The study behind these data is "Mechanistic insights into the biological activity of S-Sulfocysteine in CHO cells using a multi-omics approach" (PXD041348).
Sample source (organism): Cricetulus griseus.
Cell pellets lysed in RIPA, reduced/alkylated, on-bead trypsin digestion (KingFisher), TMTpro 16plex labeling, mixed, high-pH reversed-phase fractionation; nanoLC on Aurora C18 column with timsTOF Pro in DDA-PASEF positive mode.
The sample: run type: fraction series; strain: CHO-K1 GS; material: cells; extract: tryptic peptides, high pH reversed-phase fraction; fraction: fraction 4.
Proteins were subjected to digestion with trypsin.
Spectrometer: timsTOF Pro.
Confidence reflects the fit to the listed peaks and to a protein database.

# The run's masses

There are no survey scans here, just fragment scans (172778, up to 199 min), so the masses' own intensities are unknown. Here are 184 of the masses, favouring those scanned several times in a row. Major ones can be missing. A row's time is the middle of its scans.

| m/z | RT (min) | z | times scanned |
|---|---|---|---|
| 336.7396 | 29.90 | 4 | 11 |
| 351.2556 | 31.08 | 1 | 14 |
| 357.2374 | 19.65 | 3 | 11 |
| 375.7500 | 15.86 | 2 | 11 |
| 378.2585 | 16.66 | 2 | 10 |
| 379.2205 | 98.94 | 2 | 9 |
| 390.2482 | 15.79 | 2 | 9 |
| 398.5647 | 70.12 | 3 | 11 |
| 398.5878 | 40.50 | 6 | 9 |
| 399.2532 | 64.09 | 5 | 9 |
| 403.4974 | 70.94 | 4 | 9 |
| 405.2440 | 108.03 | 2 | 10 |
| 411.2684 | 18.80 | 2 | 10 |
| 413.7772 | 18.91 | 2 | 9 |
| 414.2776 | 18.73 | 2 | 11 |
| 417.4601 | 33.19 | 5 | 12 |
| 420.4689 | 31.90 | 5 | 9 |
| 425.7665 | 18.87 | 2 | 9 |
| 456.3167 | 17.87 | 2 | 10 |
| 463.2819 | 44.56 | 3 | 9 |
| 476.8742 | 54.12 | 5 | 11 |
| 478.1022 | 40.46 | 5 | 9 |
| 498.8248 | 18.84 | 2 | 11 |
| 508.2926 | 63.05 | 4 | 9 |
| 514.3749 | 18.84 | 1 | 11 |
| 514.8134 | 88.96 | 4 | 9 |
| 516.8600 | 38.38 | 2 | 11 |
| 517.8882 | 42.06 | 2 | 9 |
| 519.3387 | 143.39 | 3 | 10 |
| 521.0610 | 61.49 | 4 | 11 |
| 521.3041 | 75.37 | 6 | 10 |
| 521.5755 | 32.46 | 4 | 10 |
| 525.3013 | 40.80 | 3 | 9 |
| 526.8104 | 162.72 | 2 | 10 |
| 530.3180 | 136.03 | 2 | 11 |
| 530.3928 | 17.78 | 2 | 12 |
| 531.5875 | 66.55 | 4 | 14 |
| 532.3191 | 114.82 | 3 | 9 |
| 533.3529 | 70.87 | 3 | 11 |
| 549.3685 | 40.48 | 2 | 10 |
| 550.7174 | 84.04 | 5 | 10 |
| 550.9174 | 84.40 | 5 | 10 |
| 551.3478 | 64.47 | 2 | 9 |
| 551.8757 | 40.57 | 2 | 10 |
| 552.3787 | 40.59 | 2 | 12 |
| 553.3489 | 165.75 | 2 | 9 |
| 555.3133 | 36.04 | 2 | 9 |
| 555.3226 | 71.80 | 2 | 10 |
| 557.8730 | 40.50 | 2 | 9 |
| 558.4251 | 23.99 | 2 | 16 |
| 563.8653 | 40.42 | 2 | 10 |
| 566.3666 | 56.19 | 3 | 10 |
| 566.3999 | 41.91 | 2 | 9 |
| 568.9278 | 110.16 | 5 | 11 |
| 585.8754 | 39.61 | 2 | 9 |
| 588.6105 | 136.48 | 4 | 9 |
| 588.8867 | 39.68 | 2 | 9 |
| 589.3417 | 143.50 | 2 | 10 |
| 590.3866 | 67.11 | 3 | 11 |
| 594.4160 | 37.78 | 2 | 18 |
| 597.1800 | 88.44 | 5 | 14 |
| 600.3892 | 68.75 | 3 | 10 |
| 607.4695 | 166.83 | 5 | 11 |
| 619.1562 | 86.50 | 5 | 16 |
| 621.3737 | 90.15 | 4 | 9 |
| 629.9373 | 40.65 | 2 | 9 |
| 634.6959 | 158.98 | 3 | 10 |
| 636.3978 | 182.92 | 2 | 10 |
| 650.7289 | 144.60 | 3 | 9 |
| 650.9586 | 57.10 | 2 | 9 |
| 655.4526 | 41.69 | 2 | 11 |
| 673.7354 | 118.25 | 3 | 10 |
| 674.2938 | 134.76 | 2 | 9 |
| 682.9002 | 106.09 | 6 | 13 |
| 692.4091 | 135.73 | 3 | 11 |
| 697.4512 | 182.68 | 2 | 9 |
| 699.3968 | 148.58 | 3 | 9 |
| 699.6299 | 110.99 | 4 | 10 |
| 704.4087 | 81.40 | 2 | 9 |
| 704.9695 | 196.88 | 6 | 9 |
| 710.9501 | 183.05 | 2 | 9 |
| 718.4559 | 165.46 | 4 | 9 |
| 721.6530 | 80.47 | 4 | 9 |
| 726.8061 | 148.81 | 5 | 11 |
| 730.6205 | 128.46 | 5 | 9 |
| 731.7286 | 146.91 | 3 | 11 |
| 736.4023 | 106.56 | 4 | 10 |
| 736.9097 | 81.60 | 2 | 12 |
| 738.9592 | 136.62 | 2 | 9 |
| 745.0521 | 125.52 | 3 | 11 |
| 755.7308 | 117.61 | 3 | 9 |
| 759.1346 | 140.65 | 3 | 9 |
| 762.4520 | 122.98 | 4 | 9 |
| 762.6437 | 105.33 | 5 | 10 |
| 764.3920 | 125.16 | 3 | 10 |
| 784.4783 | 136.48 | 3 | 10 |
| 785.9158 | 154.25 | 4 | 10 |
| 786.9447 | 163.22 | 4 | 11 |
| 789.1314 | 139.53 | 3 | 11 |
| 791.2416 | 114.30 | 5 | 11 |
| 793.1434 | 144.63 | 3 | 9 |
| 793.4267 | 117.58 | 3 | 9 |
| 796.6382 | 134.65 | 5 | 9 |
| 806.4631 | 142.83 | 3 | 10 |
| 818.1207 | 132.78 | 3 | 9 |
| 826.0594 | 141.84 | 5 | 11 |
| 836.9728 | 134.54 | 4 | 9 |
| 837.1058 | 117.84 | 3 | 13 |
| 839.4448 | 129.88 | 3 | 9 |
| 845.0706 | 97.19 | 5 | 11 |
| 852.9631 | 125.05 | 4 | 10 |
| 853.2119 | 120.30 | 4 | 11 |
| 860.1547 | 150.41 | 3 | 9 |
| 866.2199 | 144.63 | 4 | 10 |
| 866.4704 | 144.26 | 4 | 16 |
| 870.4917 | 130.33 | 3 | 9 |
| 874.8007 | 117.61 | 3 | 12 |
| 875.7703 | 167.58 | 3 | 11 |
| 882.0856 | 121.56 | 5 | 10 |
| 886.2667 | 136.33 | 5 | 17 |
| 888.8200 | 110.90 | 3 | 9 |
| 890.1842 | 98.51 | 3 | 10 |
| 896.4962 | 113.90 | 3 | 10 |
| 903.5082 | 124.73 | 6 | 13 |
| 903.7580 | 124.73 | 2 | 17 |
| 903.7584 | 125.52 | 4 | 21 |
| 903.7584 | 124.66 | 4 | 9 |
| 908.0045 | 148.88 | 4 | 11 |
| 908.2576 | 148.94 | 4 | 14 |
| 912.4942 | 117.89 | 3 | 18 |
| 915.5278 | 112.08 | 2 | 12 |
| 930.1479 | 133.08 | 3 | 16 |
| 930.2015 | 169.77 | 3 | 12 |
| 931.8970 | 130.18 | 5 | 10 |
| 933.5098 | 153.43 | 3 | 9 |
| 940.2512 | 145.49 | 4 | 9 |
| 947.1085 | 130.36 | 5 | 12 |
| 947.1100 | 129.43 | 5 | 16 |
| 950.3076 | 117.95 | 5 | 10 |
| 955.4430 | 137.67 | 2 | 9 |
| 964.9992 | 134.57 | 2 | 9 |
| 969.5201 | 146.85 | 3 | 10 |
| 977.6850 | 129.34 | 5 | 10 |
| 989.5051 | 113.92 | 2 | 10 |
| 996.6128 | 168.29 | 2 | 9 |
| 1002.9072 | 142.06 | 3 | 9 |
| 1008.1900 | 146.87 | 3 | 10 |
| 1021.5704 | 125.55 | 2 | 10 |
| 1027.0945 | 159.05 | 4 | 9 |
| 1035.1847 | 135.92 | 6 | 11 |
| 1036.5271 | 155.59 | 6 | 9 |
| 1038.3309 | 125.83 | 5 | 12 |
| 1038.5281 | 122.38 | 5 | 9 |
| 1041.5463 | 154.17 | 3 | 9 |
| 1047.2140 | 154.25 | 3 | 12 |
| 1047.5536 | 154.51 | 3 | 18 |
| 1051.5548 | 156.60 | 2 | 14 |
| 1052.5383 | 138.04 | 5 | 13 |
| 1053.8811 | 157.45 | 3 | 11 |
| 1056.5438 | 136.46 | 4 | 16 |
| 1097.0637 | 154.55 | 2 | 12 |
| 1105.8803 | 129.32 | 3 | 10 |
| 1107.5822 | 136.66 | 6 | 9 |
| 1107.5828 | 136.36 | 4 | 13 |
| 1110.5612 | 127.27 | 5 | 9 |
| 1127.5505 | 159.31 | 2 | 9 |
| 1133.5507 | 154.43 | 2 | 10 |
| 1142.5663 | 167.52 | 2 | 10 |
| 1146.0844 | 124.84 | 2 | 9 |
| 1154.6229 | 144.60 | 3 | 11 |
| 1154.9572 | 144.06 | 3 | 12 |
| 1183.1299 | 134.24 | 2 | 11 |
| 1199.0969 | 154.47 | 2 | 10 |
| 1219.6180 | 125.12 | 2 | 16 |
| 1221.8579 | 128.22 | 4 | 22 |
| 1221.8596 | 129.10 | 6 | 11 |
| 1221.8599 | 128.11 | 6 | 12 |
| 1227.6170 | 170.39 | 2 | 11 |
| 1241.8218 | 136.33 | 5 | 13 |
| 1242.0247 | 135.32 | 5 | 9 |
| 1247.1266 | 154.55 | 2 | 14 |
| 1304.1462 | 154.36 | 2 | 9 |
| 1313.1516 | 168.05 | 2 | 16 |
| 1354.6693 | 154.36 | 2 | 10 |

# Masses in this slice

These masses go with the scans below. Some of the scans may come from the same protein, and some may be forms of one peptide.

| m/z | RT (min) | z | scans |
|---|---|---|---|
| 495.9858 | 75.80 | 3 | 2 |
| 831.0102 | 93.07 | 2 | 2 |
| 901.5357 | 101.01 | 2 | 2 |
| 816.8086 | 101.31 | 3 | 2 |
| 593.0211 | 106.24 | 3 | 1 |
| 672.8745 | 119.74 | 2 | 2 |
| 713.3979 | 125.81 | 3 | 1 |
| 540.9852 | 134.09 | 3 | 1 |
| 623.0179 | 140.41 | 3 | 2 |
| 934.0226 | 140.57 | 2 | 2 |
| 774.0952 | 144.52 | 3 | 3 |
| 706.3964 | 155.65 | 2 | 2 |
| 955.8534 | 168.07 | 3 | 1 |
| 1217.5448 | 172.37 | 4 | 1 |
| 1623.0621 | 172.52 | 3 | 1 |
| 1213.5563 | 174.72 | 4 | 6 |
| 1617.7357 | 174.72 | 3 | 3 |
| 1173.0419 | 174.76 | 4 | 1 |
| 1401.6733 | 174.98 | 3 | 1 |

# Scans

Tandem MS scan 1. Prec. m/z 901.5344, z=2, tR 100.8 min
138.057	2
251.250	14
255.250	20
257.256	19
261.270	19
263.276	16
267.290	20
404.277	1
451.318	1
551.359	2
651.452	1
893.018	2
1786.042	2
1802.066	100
Fragment ions:
y1 +K(+304.21)	451.32
b1 +(+304.21)-V	404.28
b2 +F	551.36
precursor-NH3²⁺	893.02
precursor	1802.07
Proposed sequence: (+304.21)-VFGSQNLTTVK(+304.21)
Confidence: 90%
Not ruled out: none
Protein: Hypoxia up-regulated protein 1 (HYOU1, Q60432)

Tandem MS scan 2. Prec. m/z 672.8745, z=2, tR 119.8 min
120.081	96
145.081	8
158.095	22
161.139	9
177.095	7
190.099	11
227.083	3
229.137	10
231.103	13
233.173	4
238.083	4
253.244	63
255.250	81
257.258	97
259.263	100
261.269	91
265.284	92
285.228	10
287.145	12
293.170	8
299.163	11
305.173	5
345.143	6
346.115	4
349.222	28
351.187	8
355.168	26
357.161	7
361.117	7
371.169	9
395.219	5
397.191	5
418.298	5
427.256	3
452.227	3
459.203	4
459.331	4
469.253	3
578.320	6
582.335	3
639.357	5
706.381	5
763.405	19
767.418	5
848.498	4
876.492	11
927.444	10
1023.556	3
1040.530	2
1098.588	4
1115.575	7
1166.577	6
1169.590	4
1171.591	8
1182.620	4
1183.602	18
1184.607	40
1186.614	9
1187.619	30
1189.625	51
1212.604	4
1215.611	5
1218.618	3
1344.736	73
Fragment ions:
y3 +FFR	469.25
y4 +L	582.34
y5 +G	639.36
y6 +Q	767.42
y7 +C(+57.02)	927.44
b1 +(+304.21)-L	418.30
b2 +C(+57.02)	578.32
b3 +Q	706.38
b4 +G	763.41
b5 +L	876.49
b6 +F	1023.56
y1-NH3	158.10
y3-NH3	452.23
a5	848.50
precursor	1344.74
imm. F	120.08
Proposed sequence: (+304.21)-LC(+57.02)QGLFFR
Confidence: 99%
Not ruled out: none
Protein: Hypoxia up-regulated protein 1 (HYOU1, Q60432)

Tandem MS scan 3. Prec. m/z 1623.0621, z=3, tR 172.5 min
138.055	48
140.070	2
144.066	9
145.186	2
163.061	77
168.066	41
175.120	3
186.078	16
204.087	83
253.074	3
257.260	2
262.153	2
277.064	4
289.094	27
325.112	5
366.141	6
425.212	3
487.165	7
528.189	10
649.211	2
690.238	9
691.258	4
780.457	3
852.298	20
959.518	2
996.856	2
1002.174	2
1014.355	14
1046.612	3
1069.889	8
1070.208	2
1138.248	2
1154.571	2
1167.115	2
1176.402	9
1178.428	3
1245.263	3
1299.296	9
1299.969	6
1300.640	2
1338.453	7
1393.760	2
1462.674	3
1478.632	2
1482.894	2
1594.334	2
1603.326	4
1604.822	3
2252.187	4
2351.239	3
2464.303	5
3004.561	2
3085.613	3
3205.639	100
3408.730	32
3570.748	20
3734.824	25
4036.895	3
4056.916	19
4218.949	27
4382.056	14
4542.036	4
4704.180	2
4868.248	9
Fragment ions:
y1 +R	175.12
y2 +S	262.15
y3 +Y	425.21
b4	780.46
b9	1393.76
b17	2252.19
b18 +V	2351.24
b19 +L	2464.30
ox HexNAc fragment	138.06
ox HexNAc fragment	144.07
ox HexNAc-2H2O	168.07
ox HexNAc-H2O	186.08
ox HexNAc	204.09
ox HexHexNAc	366.14
ox Hex2HexNAc	528.19
Y1²⁺	1603.33
Y1	3205.64
Y2	3408.73
Y3	3570.75
Proposed sequence: (+304.21)-FQISPQLQFSPEEVLGM(+15.99)VLN(+1864.63)YSR
Confidence: 90%
Not ruled out: none
Protein: Hypoxia up-regulated protein 1 (HYOU1, Q60432)

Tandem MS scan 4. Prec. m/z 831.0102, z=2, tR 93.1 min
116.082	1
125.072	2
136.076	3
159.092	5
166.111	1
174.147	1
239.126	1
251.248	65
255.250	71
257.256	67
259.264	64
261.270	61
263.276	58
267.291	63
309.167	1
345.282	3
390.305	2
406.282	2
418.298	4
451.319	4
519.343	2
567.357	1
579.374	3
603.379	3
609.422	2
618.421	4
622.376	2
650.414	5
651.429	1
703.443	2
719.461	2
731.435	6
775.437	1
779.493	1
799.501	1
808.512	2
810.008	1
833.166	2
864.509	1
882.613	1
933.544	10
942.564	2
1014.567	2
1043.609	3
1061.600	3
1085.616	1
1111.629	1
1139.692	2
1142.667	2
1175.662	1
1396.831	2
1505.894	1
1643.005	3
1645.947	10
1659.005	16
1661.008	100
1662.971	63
Fragment ions:
y1 +K(+304.21)	451.32
y3 +TV	651.43
y4 +Q	779.49
y5 +Y	942.56
y6 +T	1043.61
y7 +V	1142.67
b2 +(+304.21)-TI	519.34
b3 +V	618.42
b4 +T	719.46
b7 +YQT	1111.63
b5-H2O	864.51
precursor	1661.01
imm. Y	136.08
Proposed sequence: (+304.21)-TIVTYQTVK(+304.21)
Confidence: 85%
Not ruled out: none
Protein: Hypoxia up-regulated protein 1 (HYOU1, Q60432)

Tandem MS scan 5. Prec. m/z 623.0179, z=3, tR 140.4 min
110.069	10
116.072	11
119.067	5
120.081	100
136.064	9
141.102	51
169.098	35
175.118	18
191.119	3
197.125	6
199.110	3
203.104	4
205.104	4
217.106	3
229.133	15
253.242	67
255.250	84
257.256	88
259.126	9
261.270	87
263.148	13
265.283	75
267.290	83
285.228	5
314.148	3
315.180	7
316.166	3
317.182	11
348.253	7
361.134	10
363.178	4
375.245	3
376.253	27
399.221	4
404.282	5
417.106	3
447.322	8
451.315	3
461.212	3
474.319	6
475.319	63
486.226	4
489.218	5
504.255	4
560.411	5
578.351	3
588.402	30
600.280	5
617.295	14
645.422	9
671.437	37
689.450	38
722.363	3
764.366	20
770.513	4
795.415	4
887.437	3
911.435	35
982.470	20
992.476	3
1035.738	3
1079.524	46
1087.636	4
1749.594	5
Fragment ions:
y1 +R	175.12
y5	617.30
y6 +F	764.37
y7 +F	911.44
y8 +A	982.47
y9 +P	1079.52
b1 +(+304.21)-A	376.25
b2 +V	475.32
b3 +I	588.40
b4 +T	689.45
y4-NH3	486.23
b4-H2O	671.44
b5-H2O	770.51
a1	348.25
a2	447.32
a3	560.41
internal-PAF	316.17
internal-FNQA	461.21
imm. F	120.08
Proposed sequence: (+304.21)-AVITVPAFFNQAER
Confidence: 99%
Not ruled out: none
Protein: Hypoxia up-regulated protein 1 (HYOU1, Q60432)

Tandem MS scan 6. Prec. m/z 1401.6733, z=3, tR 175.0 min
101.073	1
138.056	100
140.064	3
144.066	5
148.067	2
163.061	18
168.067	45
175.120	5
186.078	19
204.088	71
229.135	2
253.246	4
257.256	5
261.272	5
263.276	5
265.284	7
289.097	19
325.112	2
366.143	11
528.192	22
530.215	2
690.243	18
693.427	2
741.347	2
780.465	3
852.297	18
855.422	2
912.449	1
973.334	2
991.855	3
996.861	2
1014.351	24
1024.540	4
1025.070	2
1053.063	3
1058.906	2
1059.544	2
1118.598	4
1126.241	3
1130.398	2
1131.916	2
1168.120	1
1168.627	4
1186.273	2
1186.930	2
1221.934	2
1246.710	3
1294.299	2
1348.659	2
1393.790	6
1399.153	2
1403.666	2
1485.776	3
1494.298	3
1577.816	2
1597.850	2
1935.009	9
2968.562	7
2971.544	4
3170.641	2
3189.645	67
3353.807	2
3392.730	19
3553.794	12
Fragment ions:
y1 +R	175.12
b3 +(+304.21)-FQI	693.43
b4 +S	780.47
b8	1246.71
b9 +F	1393.79
b14	1935.01
ox HexNAc fragment	138.06
ox HexNAc fragment	144.07
ox HexNAc-2H2O	168.07
ox HexNAc-H2O	186.08
ox HexNAc	204.09
ox HexHexNAc	366.14
ox Hex2HexNAc	528.19
Y1	3189.65
Y2	3392.73
Proposed sequence: (+304.21)-FQISPQLQFSPEEVLGMVLN(+1216.42)YSR
Confidence: 90%
Not ruled out: none
Protein: Hypoxia up-regulated protein 1 (HYOU1, Q60432)

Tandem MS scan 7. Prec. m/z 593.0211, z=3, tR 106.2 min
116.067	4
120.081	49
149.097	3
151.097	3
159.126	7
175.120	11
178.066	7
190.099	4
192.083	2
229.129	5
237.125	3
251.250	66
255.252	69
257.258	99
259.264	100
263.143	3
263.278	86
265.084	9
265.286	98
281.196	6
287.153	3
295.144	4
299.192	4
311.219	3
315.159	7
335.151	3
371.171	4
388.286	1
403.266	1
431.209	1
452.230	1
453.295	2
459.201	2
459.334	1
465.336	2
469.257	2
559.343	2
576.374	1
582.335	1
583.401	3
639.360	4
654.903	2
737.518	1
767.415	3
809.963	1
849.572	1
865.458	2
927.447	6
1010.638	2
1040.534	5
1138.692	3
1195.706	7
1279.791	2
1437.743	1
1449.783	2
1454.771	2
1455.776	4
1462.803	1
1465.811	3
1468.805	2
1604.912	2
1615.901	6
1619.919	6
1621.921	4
Against scan 2, the neutral mass is about 432.31 Da heavier. The peaks in common include that scan's y3, y4, y5, y6 and y7. Moved by the same mass: that scan's b2 to 1010.64 (b3 here), b3 to 1138.69 (b4 here), b4 to 1195.71 (b5 here).
Fragment ions:
y1 +R	175.12
y3 +FF	469.26
y4 +L	582.34
y5 +G	639.36
y6 +Q	767.42
y7 +C(+57.02)	927.45
y8 +L	1040.53
b1 +(+304.21)-K(+304.21)	737.52
b3 +LC(+57.02)	1010.64
b4 +Q	1138.69
b5 +G	1195.71
b6²⁺ +L	654.90
y3-NH3	452.23
imm. F	120.08
Proposed sequence: (+304.21)-K(+304.21)LC(+57.02)QGLFFR
Confidence: 90%
Not ruled out: none
Protein: Hypoxia up-regulated protein 1 (HYOU1, Q60432)

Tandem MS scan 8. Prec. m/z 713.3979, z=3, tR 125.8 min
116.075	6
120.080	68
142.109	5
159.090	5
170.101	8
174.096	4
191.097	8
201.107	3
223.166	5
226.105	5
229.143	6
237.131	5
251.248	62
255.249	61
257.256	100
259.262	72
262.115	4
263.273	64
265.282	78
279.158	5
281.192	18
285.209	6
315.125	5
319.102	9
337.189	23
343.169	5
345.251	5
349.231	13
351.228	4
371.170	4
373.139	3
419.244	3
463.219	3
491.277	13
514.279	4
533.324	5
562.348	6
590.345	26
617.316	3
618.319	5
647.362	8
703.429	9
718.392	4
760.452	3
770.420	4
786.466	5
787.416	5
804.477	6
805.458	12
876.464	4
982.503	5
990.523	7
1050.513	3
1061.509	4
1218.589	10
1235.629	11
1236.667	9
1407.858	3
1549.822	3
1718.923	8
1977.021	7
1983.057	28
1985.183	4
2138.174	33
Fragment ions:
y10	1235.63
y10²⁺	618.32
y15	1718.92
b2 +(+304.21)-DA	491.28
b3 +V	590.35
b4 +I	703.43
b5 +T	804.48
y8-NH3	1050.51
y10-NH3	1218.59
b5-H2O	786.47
a3	562.35
precursor	2138.17
imm. F	120.08
Proposed sequence: (+304.21)-DAVITVPAFFNQAERR
Confidence: 90%
Not ruled out: none
Protein: Hypoxia up-regulated protein 1 (HYOU1, Q60432)

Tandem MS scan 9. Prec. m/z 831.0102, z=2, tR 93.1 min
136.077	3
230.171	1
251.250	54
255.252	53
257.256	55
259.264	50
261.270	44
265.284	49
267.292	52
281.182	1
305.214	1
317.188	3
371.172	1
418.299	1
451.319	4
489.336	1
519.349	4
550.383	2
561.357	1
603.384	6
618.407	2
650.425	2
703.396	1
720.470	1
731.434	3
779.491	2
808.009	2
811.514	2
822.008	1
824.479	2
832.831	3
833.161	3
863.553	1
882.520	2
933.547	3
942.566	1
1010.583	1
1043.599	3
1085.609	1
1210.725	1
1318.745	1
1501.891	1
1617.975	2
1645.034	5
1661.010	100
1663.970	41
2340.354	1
Same precursor as scan 4 and at about the same time. The peaks in common include that scan's b2, b3, y1, y4, y5 and y6.
Fragment ions:
y1 +K(+304.21)	451.32
y2 +V	550.38
y4 +QT	779.49
y5 +Y	942.57
y6 +T	1043.60
b2 +(+304.21)-TI	519.35
b3 +V	618.41
b5 +TY	882.52
b6 +Q	1010.58
precursor-H2O²⁺	822.01
precursor	1661.01
imm. Y	136.08
whole tag	305.21
Proposed sequence: (+304.21)-TIVTYQTVK(+304.21)
Confidence: 90%
Not ruled out: none
Protein: Hypoxia up-regulated protein 1 (HYOU1, Q60432)

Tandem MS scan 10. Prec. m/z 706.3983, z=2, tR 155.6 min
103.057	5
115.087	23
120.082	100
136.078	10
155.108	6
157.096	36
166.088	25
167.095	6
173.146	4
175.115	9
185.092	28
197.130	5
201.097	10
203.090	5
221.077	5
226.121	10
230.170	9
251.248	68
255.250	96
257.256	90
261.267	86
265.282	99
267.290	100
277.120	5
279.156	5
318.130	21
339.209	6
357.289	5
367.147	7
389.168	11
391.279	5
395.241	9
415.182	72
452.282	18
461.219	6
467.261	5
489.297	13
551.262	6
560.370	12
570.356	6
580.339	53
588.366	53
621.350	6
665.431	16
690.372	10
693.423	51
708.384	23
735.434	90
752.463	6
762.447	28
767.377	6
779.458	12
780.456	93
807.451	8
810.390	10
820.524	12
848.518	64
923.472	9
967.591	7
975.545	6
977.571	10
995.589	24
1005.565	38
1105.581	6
Fragment ions:
y1 +F	166.09
b1 +(+304.21)-F	452.28
b2 +Q	580.34
b3 +I	693.42
b4 +S	780.46
b6 +PQ	1005.57
y2-NH3	277.12
b4-H2O	762.45
a3	665.43
a4	752.46
a6	977.57
internal-PQLQ	467.26
imm. F	120.08
Proposed sequence: (+304.21)-FQISPQLQF
Confidence: 99%
Not ruled out: none
Protein: Hypoxia up-regulated protein 1 (HYOU1, Q60432)

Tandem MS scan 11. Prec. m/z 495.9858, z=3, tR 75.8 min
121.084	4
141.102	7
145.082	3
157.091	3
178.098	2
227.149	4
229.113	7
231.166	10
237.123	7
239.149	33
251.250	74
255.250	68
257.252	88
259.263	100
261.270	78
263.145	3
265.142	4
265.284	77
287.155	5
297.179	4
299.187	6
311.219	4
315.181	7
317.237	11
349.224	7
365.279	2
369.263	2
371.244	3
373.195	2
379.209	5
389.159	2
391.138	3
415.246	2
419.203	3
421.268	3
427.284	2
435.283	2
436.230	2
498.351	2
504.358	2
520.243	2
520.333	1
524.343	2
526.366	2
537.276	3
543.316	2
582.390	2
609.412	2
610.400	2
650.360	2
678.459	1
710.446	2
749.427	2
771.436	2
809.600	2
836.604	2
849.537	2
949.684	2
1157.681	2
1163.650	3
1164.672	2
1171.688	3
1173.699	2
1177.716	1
Fragment ions:
y2²⁺ +NR	145.08
y3 +F	436.23
y4 +T	537.28
y5 +I	650.36
y6 +V	749.43
b1²⁺ +(+304.21)-K(+304.21)	369.26
y3-NH3	419.20
y4-NH3	520.24
Proposed sequence: (+304.21)-K(+304.21)VITFNR
Confidence: 90%
Not ruled out: none
Protein: Hypoxia up-regulated protein 1 (HYOU1, Q60432)

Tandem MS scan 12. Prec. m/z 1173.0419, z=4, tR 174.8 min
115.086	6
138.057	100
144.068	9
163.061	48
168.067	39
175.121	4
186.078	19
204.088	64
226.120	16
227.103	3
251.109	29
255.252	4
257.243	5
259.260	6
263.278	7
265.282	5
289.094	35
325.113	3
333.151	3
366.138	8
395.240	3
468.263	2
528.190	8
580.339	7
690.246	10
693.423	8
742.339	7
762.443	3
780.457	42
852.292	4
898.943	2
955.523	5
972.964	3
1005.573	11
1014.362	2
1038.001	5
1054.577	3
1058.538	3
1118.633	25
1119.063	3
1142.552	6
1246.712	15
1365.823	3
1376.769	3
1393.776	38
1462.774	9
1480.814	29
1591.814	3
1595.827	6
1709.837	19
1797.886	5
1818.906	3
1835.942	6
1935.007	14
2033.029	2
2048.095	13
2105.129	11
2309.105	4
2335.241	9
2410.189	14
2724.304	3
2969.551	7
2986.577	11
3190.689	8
Fragment ions: nothing assigned
Proposed sequence: unassigned

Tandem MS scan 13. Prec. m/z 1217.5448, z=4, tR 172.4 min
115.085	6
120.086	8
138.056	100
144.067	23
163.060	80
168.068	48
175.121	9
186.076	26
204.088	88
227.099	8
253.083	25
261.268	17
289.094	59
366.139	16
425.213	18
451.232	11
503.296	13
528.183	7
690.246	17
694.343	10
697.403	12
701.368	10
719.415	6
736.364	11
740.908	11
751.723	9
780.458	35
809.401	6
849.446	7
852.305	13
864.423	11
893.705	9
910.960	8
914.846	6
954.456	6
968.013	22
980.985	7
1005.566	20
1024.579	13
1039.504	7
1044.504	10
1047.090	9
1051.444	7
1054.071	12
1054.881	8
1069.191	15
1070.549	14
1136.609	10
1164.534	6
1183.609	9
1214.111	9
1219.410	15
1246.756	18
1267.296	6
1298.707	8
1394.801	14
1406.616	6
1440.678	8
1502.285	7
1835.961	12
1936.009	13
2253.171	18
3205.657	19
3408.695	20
Fragment ions:
y1 +R	175.12
y3 +YS	425.21
b4	780.46
b6 +PQ	1005.57
b13	1835.96
ox HexNAc fragment	138.06
ox HexNAc fragment	144.07
ox HexNAc-2H2O	168.07
ox HexNAc-H2O	186.08
ox HexNAc	204.09
ox HexHexNAc	366.14
ox Hex2HexNAc	528.18
Y1	3205.66
Y2	3408.70
Proposed sequence: (+304.21)-FQISPQLQFSPEEVLGM(+15.99)VLNYSR carrying about 1865 Da of N-glycan of unsettled composition
Confidence: 90%
Not ruled out: none
Protein: Hypoxia up-regulated protein 1 (HYOU1, Q60432)

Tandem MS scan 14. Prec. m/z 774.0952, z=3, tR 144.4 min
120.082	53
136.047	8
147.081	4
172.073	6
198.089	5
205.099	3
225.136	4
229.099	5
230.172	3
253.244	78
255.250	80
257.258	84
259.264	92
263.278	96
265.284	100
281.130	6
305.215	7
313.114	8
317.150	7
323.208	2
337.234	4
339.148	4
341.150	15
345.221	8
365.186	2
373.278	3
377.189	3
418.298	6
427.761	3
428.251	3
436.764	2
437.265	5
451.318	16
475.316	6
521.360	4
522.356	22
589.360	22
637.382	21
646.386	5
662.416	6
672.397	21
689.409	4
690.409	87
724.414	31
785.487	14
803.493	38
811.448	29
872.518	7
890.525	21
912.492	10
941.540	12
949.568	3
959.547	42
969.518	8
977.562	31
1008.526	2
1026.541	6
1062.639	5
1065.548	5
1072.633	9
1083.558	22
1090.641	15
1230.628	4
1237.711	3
Fragment ions:
y1 +K(+304.21)	451.32
y2 +A	522.36
y3 +D	637.38
y4 +S	724.41
y5 +S	811.45
y6 +T	912.49
y7 +G	969.52
y8 +G	1026.54
y9 +G	1083.56
y10 +F	1230.63
b1 +(+304.21)-L	418.30
b2 +G	475.32
b3 +N	589.36
b4 +T	690.41
b5 +I	803.49
b6 +S	890.53
b7 +S	977.56
b8 +L	1090.64
b9 +F	1237.71
y8-H2O	1008.53
y9-H2O	1065.55
b4-H2O	672.40
b5-H2O	785.49
b6-H2O	872.52
b7-H2O	959.55
b8-H2O	1072.63
a4	662.42
a7	949.57
a8	1062.64
internal-GN	172.07
imm. F	120.08
whole tag	305.22
Proposed sequence: (+304.21)-LGNTISSLFGGGTSSDAK(+304.21)
Confidence: 99%
Not ruled out: none
Protein: Hypoxia up-regulated protein 1 (HYOU1, Q60432)

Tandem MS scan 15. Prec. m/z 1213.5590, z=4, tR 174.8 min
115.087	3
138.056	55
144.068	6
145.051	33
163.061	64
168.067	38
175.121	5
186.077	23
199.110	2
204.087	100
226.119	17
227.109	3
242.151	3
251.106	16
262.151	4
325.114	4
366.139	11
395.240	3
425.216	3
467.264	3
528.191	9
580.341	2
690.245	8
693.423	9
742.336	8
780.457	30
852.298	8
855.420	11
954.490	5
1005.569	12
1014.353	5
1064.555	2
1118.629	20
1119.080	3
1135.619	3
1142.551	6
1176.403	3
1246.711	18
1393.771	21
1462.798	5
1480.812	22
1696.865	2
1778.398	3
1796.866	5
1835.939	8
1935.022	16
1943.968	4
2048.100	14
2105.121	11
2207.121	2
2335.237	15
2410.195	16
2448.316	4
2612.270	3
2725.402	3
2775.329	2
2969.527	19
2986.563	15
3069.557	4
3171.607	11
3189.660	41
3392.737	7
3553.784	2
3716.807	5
Fragment ions:
y1 +R	175.12
y2 +S	262.15
y3 +Y	425.22
y19	2207.12
b2 +(+304.21)-FQ	580.34
b3 +I	693.42
b4 +S	780.46
b6 +PQ	1005.57
b8 +LQ	1246.71
b9 +F	1393.77
b10 +S	1480.81
b13 +PEE	1835.94
b14 +V	1935.02
b15 +L	2048.10
b16 +G	2105.12
b18 +MV	2335.24
b19 +L	2448.32
b21 +NY	2725.40
b10-H2O	1462.80
ox HexNAc fragment	138.06
ox HexNAc fragment	144.07
ox HexNAc-2H2O	168.07
ox HexNAc-H2O	186.08
ox HexNAc	204.09
ox HexHexNAc	366.14
ox Hex2HexNAc	528.19
Y2²⁺	1696.87
Y0	2986.56
Y1	3189.66
Y2	3392.74
Y4	3716.81
internal-PQ	226.12
internal-QI	242.15
internal-PQLQ	467.26
Proposed sequence: (+304.21)-FQISPQLQFSPEEVLGMVLN(+1864.63)YSR
Confidence: 90%
Not ruled out: none
Protein: Hypoxia up-regulated protein 1 (HYOU1, Q60432)

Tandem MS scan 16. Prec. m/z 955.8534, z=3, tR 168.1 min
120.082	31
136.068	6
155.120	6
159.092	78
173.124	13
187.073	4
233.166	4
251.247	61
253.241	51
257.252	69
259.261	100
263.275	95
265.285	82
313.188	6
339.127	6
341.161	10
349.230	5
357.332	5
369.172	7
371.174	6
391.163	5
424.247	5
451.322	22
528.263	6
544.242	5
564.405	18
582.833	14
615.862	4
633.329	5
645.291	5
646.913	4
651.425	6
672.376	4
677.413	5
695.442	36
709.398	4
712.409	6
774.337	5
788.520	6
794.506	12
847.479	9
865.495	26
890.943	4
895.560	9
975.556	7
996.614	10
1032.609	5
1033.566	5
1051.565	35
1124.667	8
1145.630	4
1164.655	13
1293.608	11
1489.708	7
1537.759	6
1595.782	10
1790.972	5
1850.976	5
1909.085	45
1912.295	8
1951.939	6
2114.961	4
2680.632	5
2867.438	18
Fragment ions:
y1 +K(+304.21)	451.32
y2 +L	564.41
y3 +M	695.44
y4 +V	794.51
y5 +T	895.56
y6 +T	996.61
y8 +GA	1124.67
b4	677.41
b6 +ST	865.50
b7 +W	1051.57
b8 +L	1164.66
b11 +EDE	1537.76
b6-H2O	847.48
b7-H2O	1033.57
internal-EGFG	391.16
internal-WLED	544.24
imm. F	120.08
imm. W	159.09
Proposed sequence: (+304.21)-LSATSTWLEDEGFGATTVMLK(+304.21)
Confidence: 90%
Not ruled out: none
Protein: Hypoxia up-regulated protein 1 (HYOU1, Q60432)

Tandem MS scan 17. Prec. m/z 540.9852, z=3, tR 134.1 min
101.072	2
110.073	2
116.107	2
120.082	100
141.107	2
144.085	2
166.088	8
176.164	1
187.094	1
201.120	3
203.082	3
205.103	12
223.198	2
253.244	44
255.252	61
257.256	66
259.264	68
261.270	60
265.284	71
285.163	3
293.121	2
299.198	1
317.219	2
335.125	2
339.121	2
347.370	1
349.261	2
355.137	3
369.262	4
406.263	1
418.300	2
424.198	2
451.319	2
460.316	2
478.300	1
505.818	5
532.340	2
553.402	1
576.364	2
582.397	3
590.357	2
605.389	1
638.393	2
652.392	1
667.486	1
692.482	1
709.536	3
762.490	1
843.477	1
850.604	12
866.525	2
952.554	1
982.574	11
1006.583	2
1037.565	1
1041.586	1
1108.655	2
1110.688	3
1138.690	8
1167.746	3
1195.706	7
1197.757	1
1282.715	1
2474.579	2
Fragment ions:
y1 +F	166.09
b1²⁺ +(+304.21)-K(+304.21)	369.26
b2 +L	850.60
b3²⁺ +C(+57.02)	505.82
b4 +Q	1138.69
b5 +G	1195.71
a4	1110.69
imm. Q	101.07
imm. F	120.08
Proposed sequence: (+304.21)-K(+304.21)LC(+57.02)QGLFF
Confidence: 75%
Not ruled out: none
Protein: Hypoxia up-regulated protein 1 (HYOU1, Q60432), if the peptide is right

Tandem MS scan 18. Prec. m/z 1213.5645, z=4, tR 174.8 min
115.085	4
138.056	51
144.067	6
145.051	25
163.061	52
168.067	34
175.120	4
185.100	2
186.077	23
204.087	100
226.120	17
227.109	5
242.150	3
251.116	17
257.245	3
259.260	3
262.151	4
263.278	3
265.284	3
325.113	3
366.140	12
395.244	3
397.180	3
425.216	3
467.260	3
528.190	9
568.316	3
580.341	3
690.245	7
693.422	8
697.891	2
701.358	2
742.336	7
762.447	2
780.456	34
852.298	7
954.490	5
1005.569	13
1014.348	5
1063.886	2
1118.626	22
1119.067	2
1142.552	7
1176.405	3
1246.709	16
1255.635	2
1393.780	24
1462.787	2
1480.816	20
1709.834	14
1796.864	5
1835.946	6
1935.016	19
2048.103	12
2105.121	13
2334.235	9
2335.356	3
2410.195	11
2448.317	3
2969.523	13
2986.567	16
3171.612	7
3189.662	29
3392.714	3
Fragment ions:
y1 +R	175.12
y2 +S	262.15
y3 +Y	425.22
b2 +(+304.21)-FQ	580.34
b3 +I	693.42
b4 +S	780.46
b6 +PQ	1005.57
b8 +LQ	1246.71
b9 +F	1393.78
b10 +S	1480.82
b13 +PEE	1835.95
b14 +V	1935.02
b15 +L	2048.10
b16 +G	2105.12
b19 +MVL	2448.32
b4-H2O	762.45
ox HexNAc fragment	138.06
ox HexNAc fragment	144.07
ox HexNAc-2H2O	168.07
ox HexNAc-H2O	186.08
ox HexNAc	204.09
ox HexHexNAc	366.14
ox Hex2HexNAc	528.19
Y1³⁺	1063.89
Y0	2986.57
Y1	3189.66
Y2	3392.71
internal-PQ	226.12
internal-QI	242.15
internal-PQLQ	467.26
internal-PQLQFS	701.36
Proposed sequence: (+304.21)-FQISPQLQFSPEEVLGMVLNYSR with an N-glycan of about 1865 Da, composition not settled
Confidence: 90%
Not ruled out: none
Protein: Hypoxia up-regulated protein 1 (HYOU1, Q60432)

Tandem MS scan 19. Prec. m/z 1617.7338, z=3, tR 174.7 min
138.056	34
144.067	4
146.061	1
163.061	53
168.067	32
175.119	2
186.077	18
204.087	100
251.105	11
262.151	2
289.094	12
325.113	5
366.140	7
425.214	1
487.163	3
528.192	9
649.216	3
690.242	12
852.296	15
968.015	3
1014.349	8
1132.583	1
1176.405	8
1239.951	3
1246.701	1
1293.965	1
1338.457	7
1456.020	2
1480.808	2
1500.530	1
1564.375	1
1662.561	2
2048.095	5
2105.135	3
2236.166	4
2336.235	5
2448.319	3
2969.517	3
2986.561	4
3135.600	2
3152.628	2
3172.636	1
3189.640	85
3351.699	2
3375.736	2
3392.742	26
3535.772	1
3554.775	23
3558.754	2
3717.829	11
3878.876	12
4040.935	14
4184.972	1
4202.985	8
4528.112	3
Fragment ions:
y1 +R	175.12
y2 +S	262.15
y3 +Y	425.21
b8	1246.70
b10 +FS	1480.81
b15	2048.10
b16 +G	2105.14
b17 +M	2236.17
b19 +VL	2448.32
ox HexNAc fragment	138.06
ox HexNAc fragment	144.07
ox HexNAc-2H2O	168.07
ox HexNAc-H2O	186.08
ox HexNAc	204.09
ox HexHexNAc	366.14
ox Hex2HexNAc	528.19
Y0	2986.56
Y1	3189.64
Y2	3392.74
Y3	3554.78
Y5	3878.88
internal-YS	251.11
Proposed sequence: (+304.21)-FQISPQLQFSPEEVLGMVLN(+1864.63)YSR
Confidence: 90%
Not ruled out: none
Protein: Hypoxia up-regulated protein 1 (HYOU1, Q60432)

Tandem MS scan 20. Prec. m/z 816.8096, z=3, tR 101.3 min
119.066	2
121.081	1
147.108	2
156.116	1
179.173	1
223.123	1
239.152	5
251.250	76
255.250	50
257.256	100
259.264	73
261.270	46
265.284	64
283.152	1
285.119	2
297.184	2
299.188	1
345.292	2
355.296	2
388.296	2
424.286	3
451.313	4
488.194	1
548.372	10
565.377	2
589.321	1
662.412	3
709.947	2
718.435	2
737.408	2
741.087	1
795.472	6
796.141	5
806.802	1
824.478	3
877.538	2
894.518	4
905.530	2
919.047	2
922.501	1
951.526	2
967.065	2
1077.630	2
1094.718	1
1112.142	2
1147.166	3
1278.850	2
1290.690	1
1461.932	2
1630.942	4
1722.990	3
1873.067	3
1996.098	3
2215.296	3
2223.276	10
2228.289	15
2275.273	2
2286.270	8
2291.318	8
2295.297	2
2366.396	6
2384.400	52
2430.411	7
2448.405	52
Fragment ions:
y1 +K(+304.21)	451.31
y2 +P	548.37
y3 +N	662.41
y4 +K(+304.21)	1094.72
y6 +AI	1278.85
b2 +(+304.21)-FL	565.38
b4 +GD	737.41
b12-CH4SO	1722.99
a1	424.29
precursor-CH4SO³⁺	795.47
precursor	2448.41
Proposed sequence: (+304.21)-FLGDSAAGM(+15.99)AIK(+304.21)NPK(+304.21)
Confidence: 90%
Not ruled out: none
Protein: Hypoxia up-regulated protein 1 (HYOU1, Q60432)

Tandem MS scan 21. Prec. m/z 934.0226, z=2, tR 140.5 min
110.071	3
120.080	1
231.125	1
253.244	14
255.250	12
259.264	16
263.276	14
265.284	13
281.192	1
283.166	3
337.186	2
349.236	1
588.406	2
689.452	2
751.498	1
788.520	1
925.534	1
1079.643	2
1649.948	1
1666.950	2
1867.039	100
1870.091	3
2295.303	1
Fragment ions:
b3 +(+304.21)-AVI	588.41
b4 +T	689.45
b5 +V	788.52
precursor	1867.04
imm. F	120.08
Proposed sequence: (+304.21)-AVITVPAFFNQAER
Confidence: 60%
Not ruled out: none
Protein: Hypoxia up-regulated protein 1 (HYOU1, Q60432), if the peptide is right

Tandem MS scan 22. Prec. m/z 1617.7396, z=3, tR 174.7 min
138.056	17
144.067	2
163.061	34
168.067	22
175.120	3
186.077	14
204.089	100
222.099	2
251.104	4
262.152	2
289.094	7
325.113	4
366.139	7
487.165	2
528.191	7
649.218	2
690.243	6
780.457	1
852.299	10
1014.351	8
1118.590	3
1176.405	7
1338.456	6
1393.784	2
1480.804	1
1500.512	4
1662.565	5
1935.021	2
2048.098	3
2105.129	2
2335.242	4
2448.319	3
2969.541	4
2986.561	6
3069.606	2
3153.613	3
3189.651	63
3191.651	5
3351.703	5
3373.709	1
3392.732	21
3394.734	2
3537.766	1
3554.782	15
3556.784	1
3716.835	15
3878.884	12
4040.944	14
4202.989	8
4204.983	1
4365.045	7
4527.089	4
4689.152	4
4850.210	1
Fragment ions:
y1 +R	175.12
y2 +S	262.15
b4	780.46
b9	1393.78
b10 +S	1480.80
b14	1935.02
b15 +L	2048.10
b16 +G	2105.13
b18 +MV	2335.24
b19 +L	2448.32
ox HexNAc fragment	138.06
ox HexNAc fragment	144.07
ox HexNAc-2H2O	168.07
ox HexNAc-H2O	186.08
ox HexNAc	204.09
ox HexHexNAc	366.14
ox Hex2HexNAc	528.19
Y0	2986.56
Y1	3189.65
Y2	3392.73
Y3	3554.78
Y4	3716.84
Y5	3878.88
internal-YS	251.10
Proposed sequence: (+304.21)-FQISPQLQFSPEEVLGMVLN(+1864.63)YSR
Confidence: 90%
Not ruled out: none
Protein: Hypoxia up-regulated protein 1 (HYOU1, Q60432)

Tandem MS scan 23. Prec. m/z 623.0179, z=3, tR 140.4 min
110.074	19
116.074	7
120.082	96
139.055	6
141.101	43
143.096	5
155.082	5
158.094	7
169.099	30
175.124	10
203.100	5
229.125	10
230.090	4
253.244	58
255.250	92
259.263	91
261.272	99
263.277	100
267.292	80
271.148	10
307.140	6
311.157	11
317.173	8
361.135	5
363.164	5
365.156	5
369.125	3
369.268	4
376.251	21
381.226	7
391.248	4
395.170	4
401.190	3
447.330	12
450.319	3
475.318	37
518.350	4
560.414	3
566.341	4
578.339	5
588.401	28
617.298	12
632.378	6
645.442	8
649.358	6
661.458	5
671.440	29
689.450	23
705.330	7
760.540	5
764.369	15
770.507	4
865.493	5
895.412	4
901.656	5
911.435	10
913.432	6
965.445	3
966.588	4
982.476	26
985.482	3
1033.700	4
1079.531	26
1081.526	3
Same precursor as scan 5 and at about the same time. Shared peaks include that scan's b2, b3, b4, y5, y6, y7, y8 and y9.
Fragment ions:
y5	617.30
y6 +F	764.37
y7 +F	911.44
y8 +A	982.48
y9 +P	1079.53
b1 +(+304.21)-A	376.25
b2 +V	475.32
b3 +I	588.40
b4 +T	689.45
y1-NH3	158.09
y8-NH3	965.45
b4-H2O	671.44
b5-H2O	770.51
a2	447.33
a3	560.41
a4	661.46
internal-PAFFNQ	705.33
imm. F	120.08
Proposed sequence: (+304.21)-AVITVPAFFNQAER
Confidence: 99%
Not ruled out: none
Protein: Hypoxia up-regulated protein 1 (HYOU1, Q60432)

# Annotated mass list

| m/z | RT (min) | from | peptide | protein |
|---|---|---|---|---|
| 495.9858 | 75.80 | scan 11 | (+304.21)-K(+304.21)VITFNR | HYOU1 |
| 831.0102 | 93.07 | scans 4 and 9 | (+304.21)-TIVTYQTVK(+304.21) | HYOU1 |
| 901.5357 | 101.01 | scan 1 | (+304.21)-VFGSQNLTTVK(+304.21) | HYOU1 |
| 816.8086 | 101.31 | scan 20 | (+304.21)-FLGDSAAGM(+15.99)AIK(+304.21)NPK(+304.21) | HYOU1 |
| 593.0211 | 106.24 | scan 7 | (+304.21)-K(+304.21)LC(+57.02)QGLFFR | HYOU1 |
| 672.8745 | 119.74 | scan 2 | (+304.21)-LC(+57.02)QGLFFR | HYOU1 |
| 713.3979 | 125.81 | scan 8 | (+304.21)-DAVITVPAFFNQAERR | HYOU1 |
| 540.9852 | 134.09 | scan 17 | (+304.21)-K(+304.21)LC(+57.02)QGLFF (uncertain) | HYOU1, if the peptide is right |
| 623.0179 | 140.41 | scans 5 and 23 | (+304.21)-AVITVPAFFNQAER | HYOU1 |
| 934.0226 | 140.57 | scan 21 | (+304.21)-AVITVPAFFNQAER (uncertain) | HYOU1, if the peptide is right |
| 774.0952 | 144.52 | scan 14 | (+304.21)-LGNTISSLFGGGTSSDAK(+304.21) | HYOU1 |
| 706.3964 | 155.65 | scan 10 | (+304.21)-FQISPQLQF | HYOU1 |
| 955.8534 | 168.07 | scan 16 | (+304.21)-LSATSTWLEDEGFGATTVMLK(+304.21) | HYOU1 |
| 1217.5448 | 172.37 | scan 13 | (+304.21)-FQISPQLQFSPEEVLGM(+15.99)VLNYSR plus an N-glycan near 1865 Da; its composition is open | HYOU1 |
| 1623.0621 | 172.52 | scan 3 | (+304.21)-FQISPQLQFSPEEVLGM(+15.99)VLN(+1864.63)YSR | HYOU1 |
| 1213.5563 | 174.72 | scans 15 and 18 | (+304.21)-FQISPQLQFSPEEVLGMVLN(+1864.63)YSR | HYOU1 |
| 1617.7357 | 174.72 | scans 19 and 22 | (+304.21)-FQISPQLQFSPEEVLGMVLN(+1864.63)YSR | HYOU1 |
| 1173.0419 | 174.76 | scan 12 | unknown | - |
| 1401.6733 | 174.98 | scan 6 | (+304.21)-FQISPQLQFSPEEVLGMVLN(+1216.42)YSR | HYOU1 |

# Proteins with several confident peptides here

- Scans 1, 2, 3, 4, 5, 6, 7, 8, 9, 10, 11, 13, 14, 15, 16, 18, 19, 20, 22 and 23: 12 peptides of Hypoxia up-regulated protein 1 (HYOU1, Q60432). These scans cover residues 80-94, 136-158, 171-186, 241-249, 480-486, 510-520, 577-594, 775-795 and 803-811 of its 999 residues. Scans 17 and 21 may belong here too.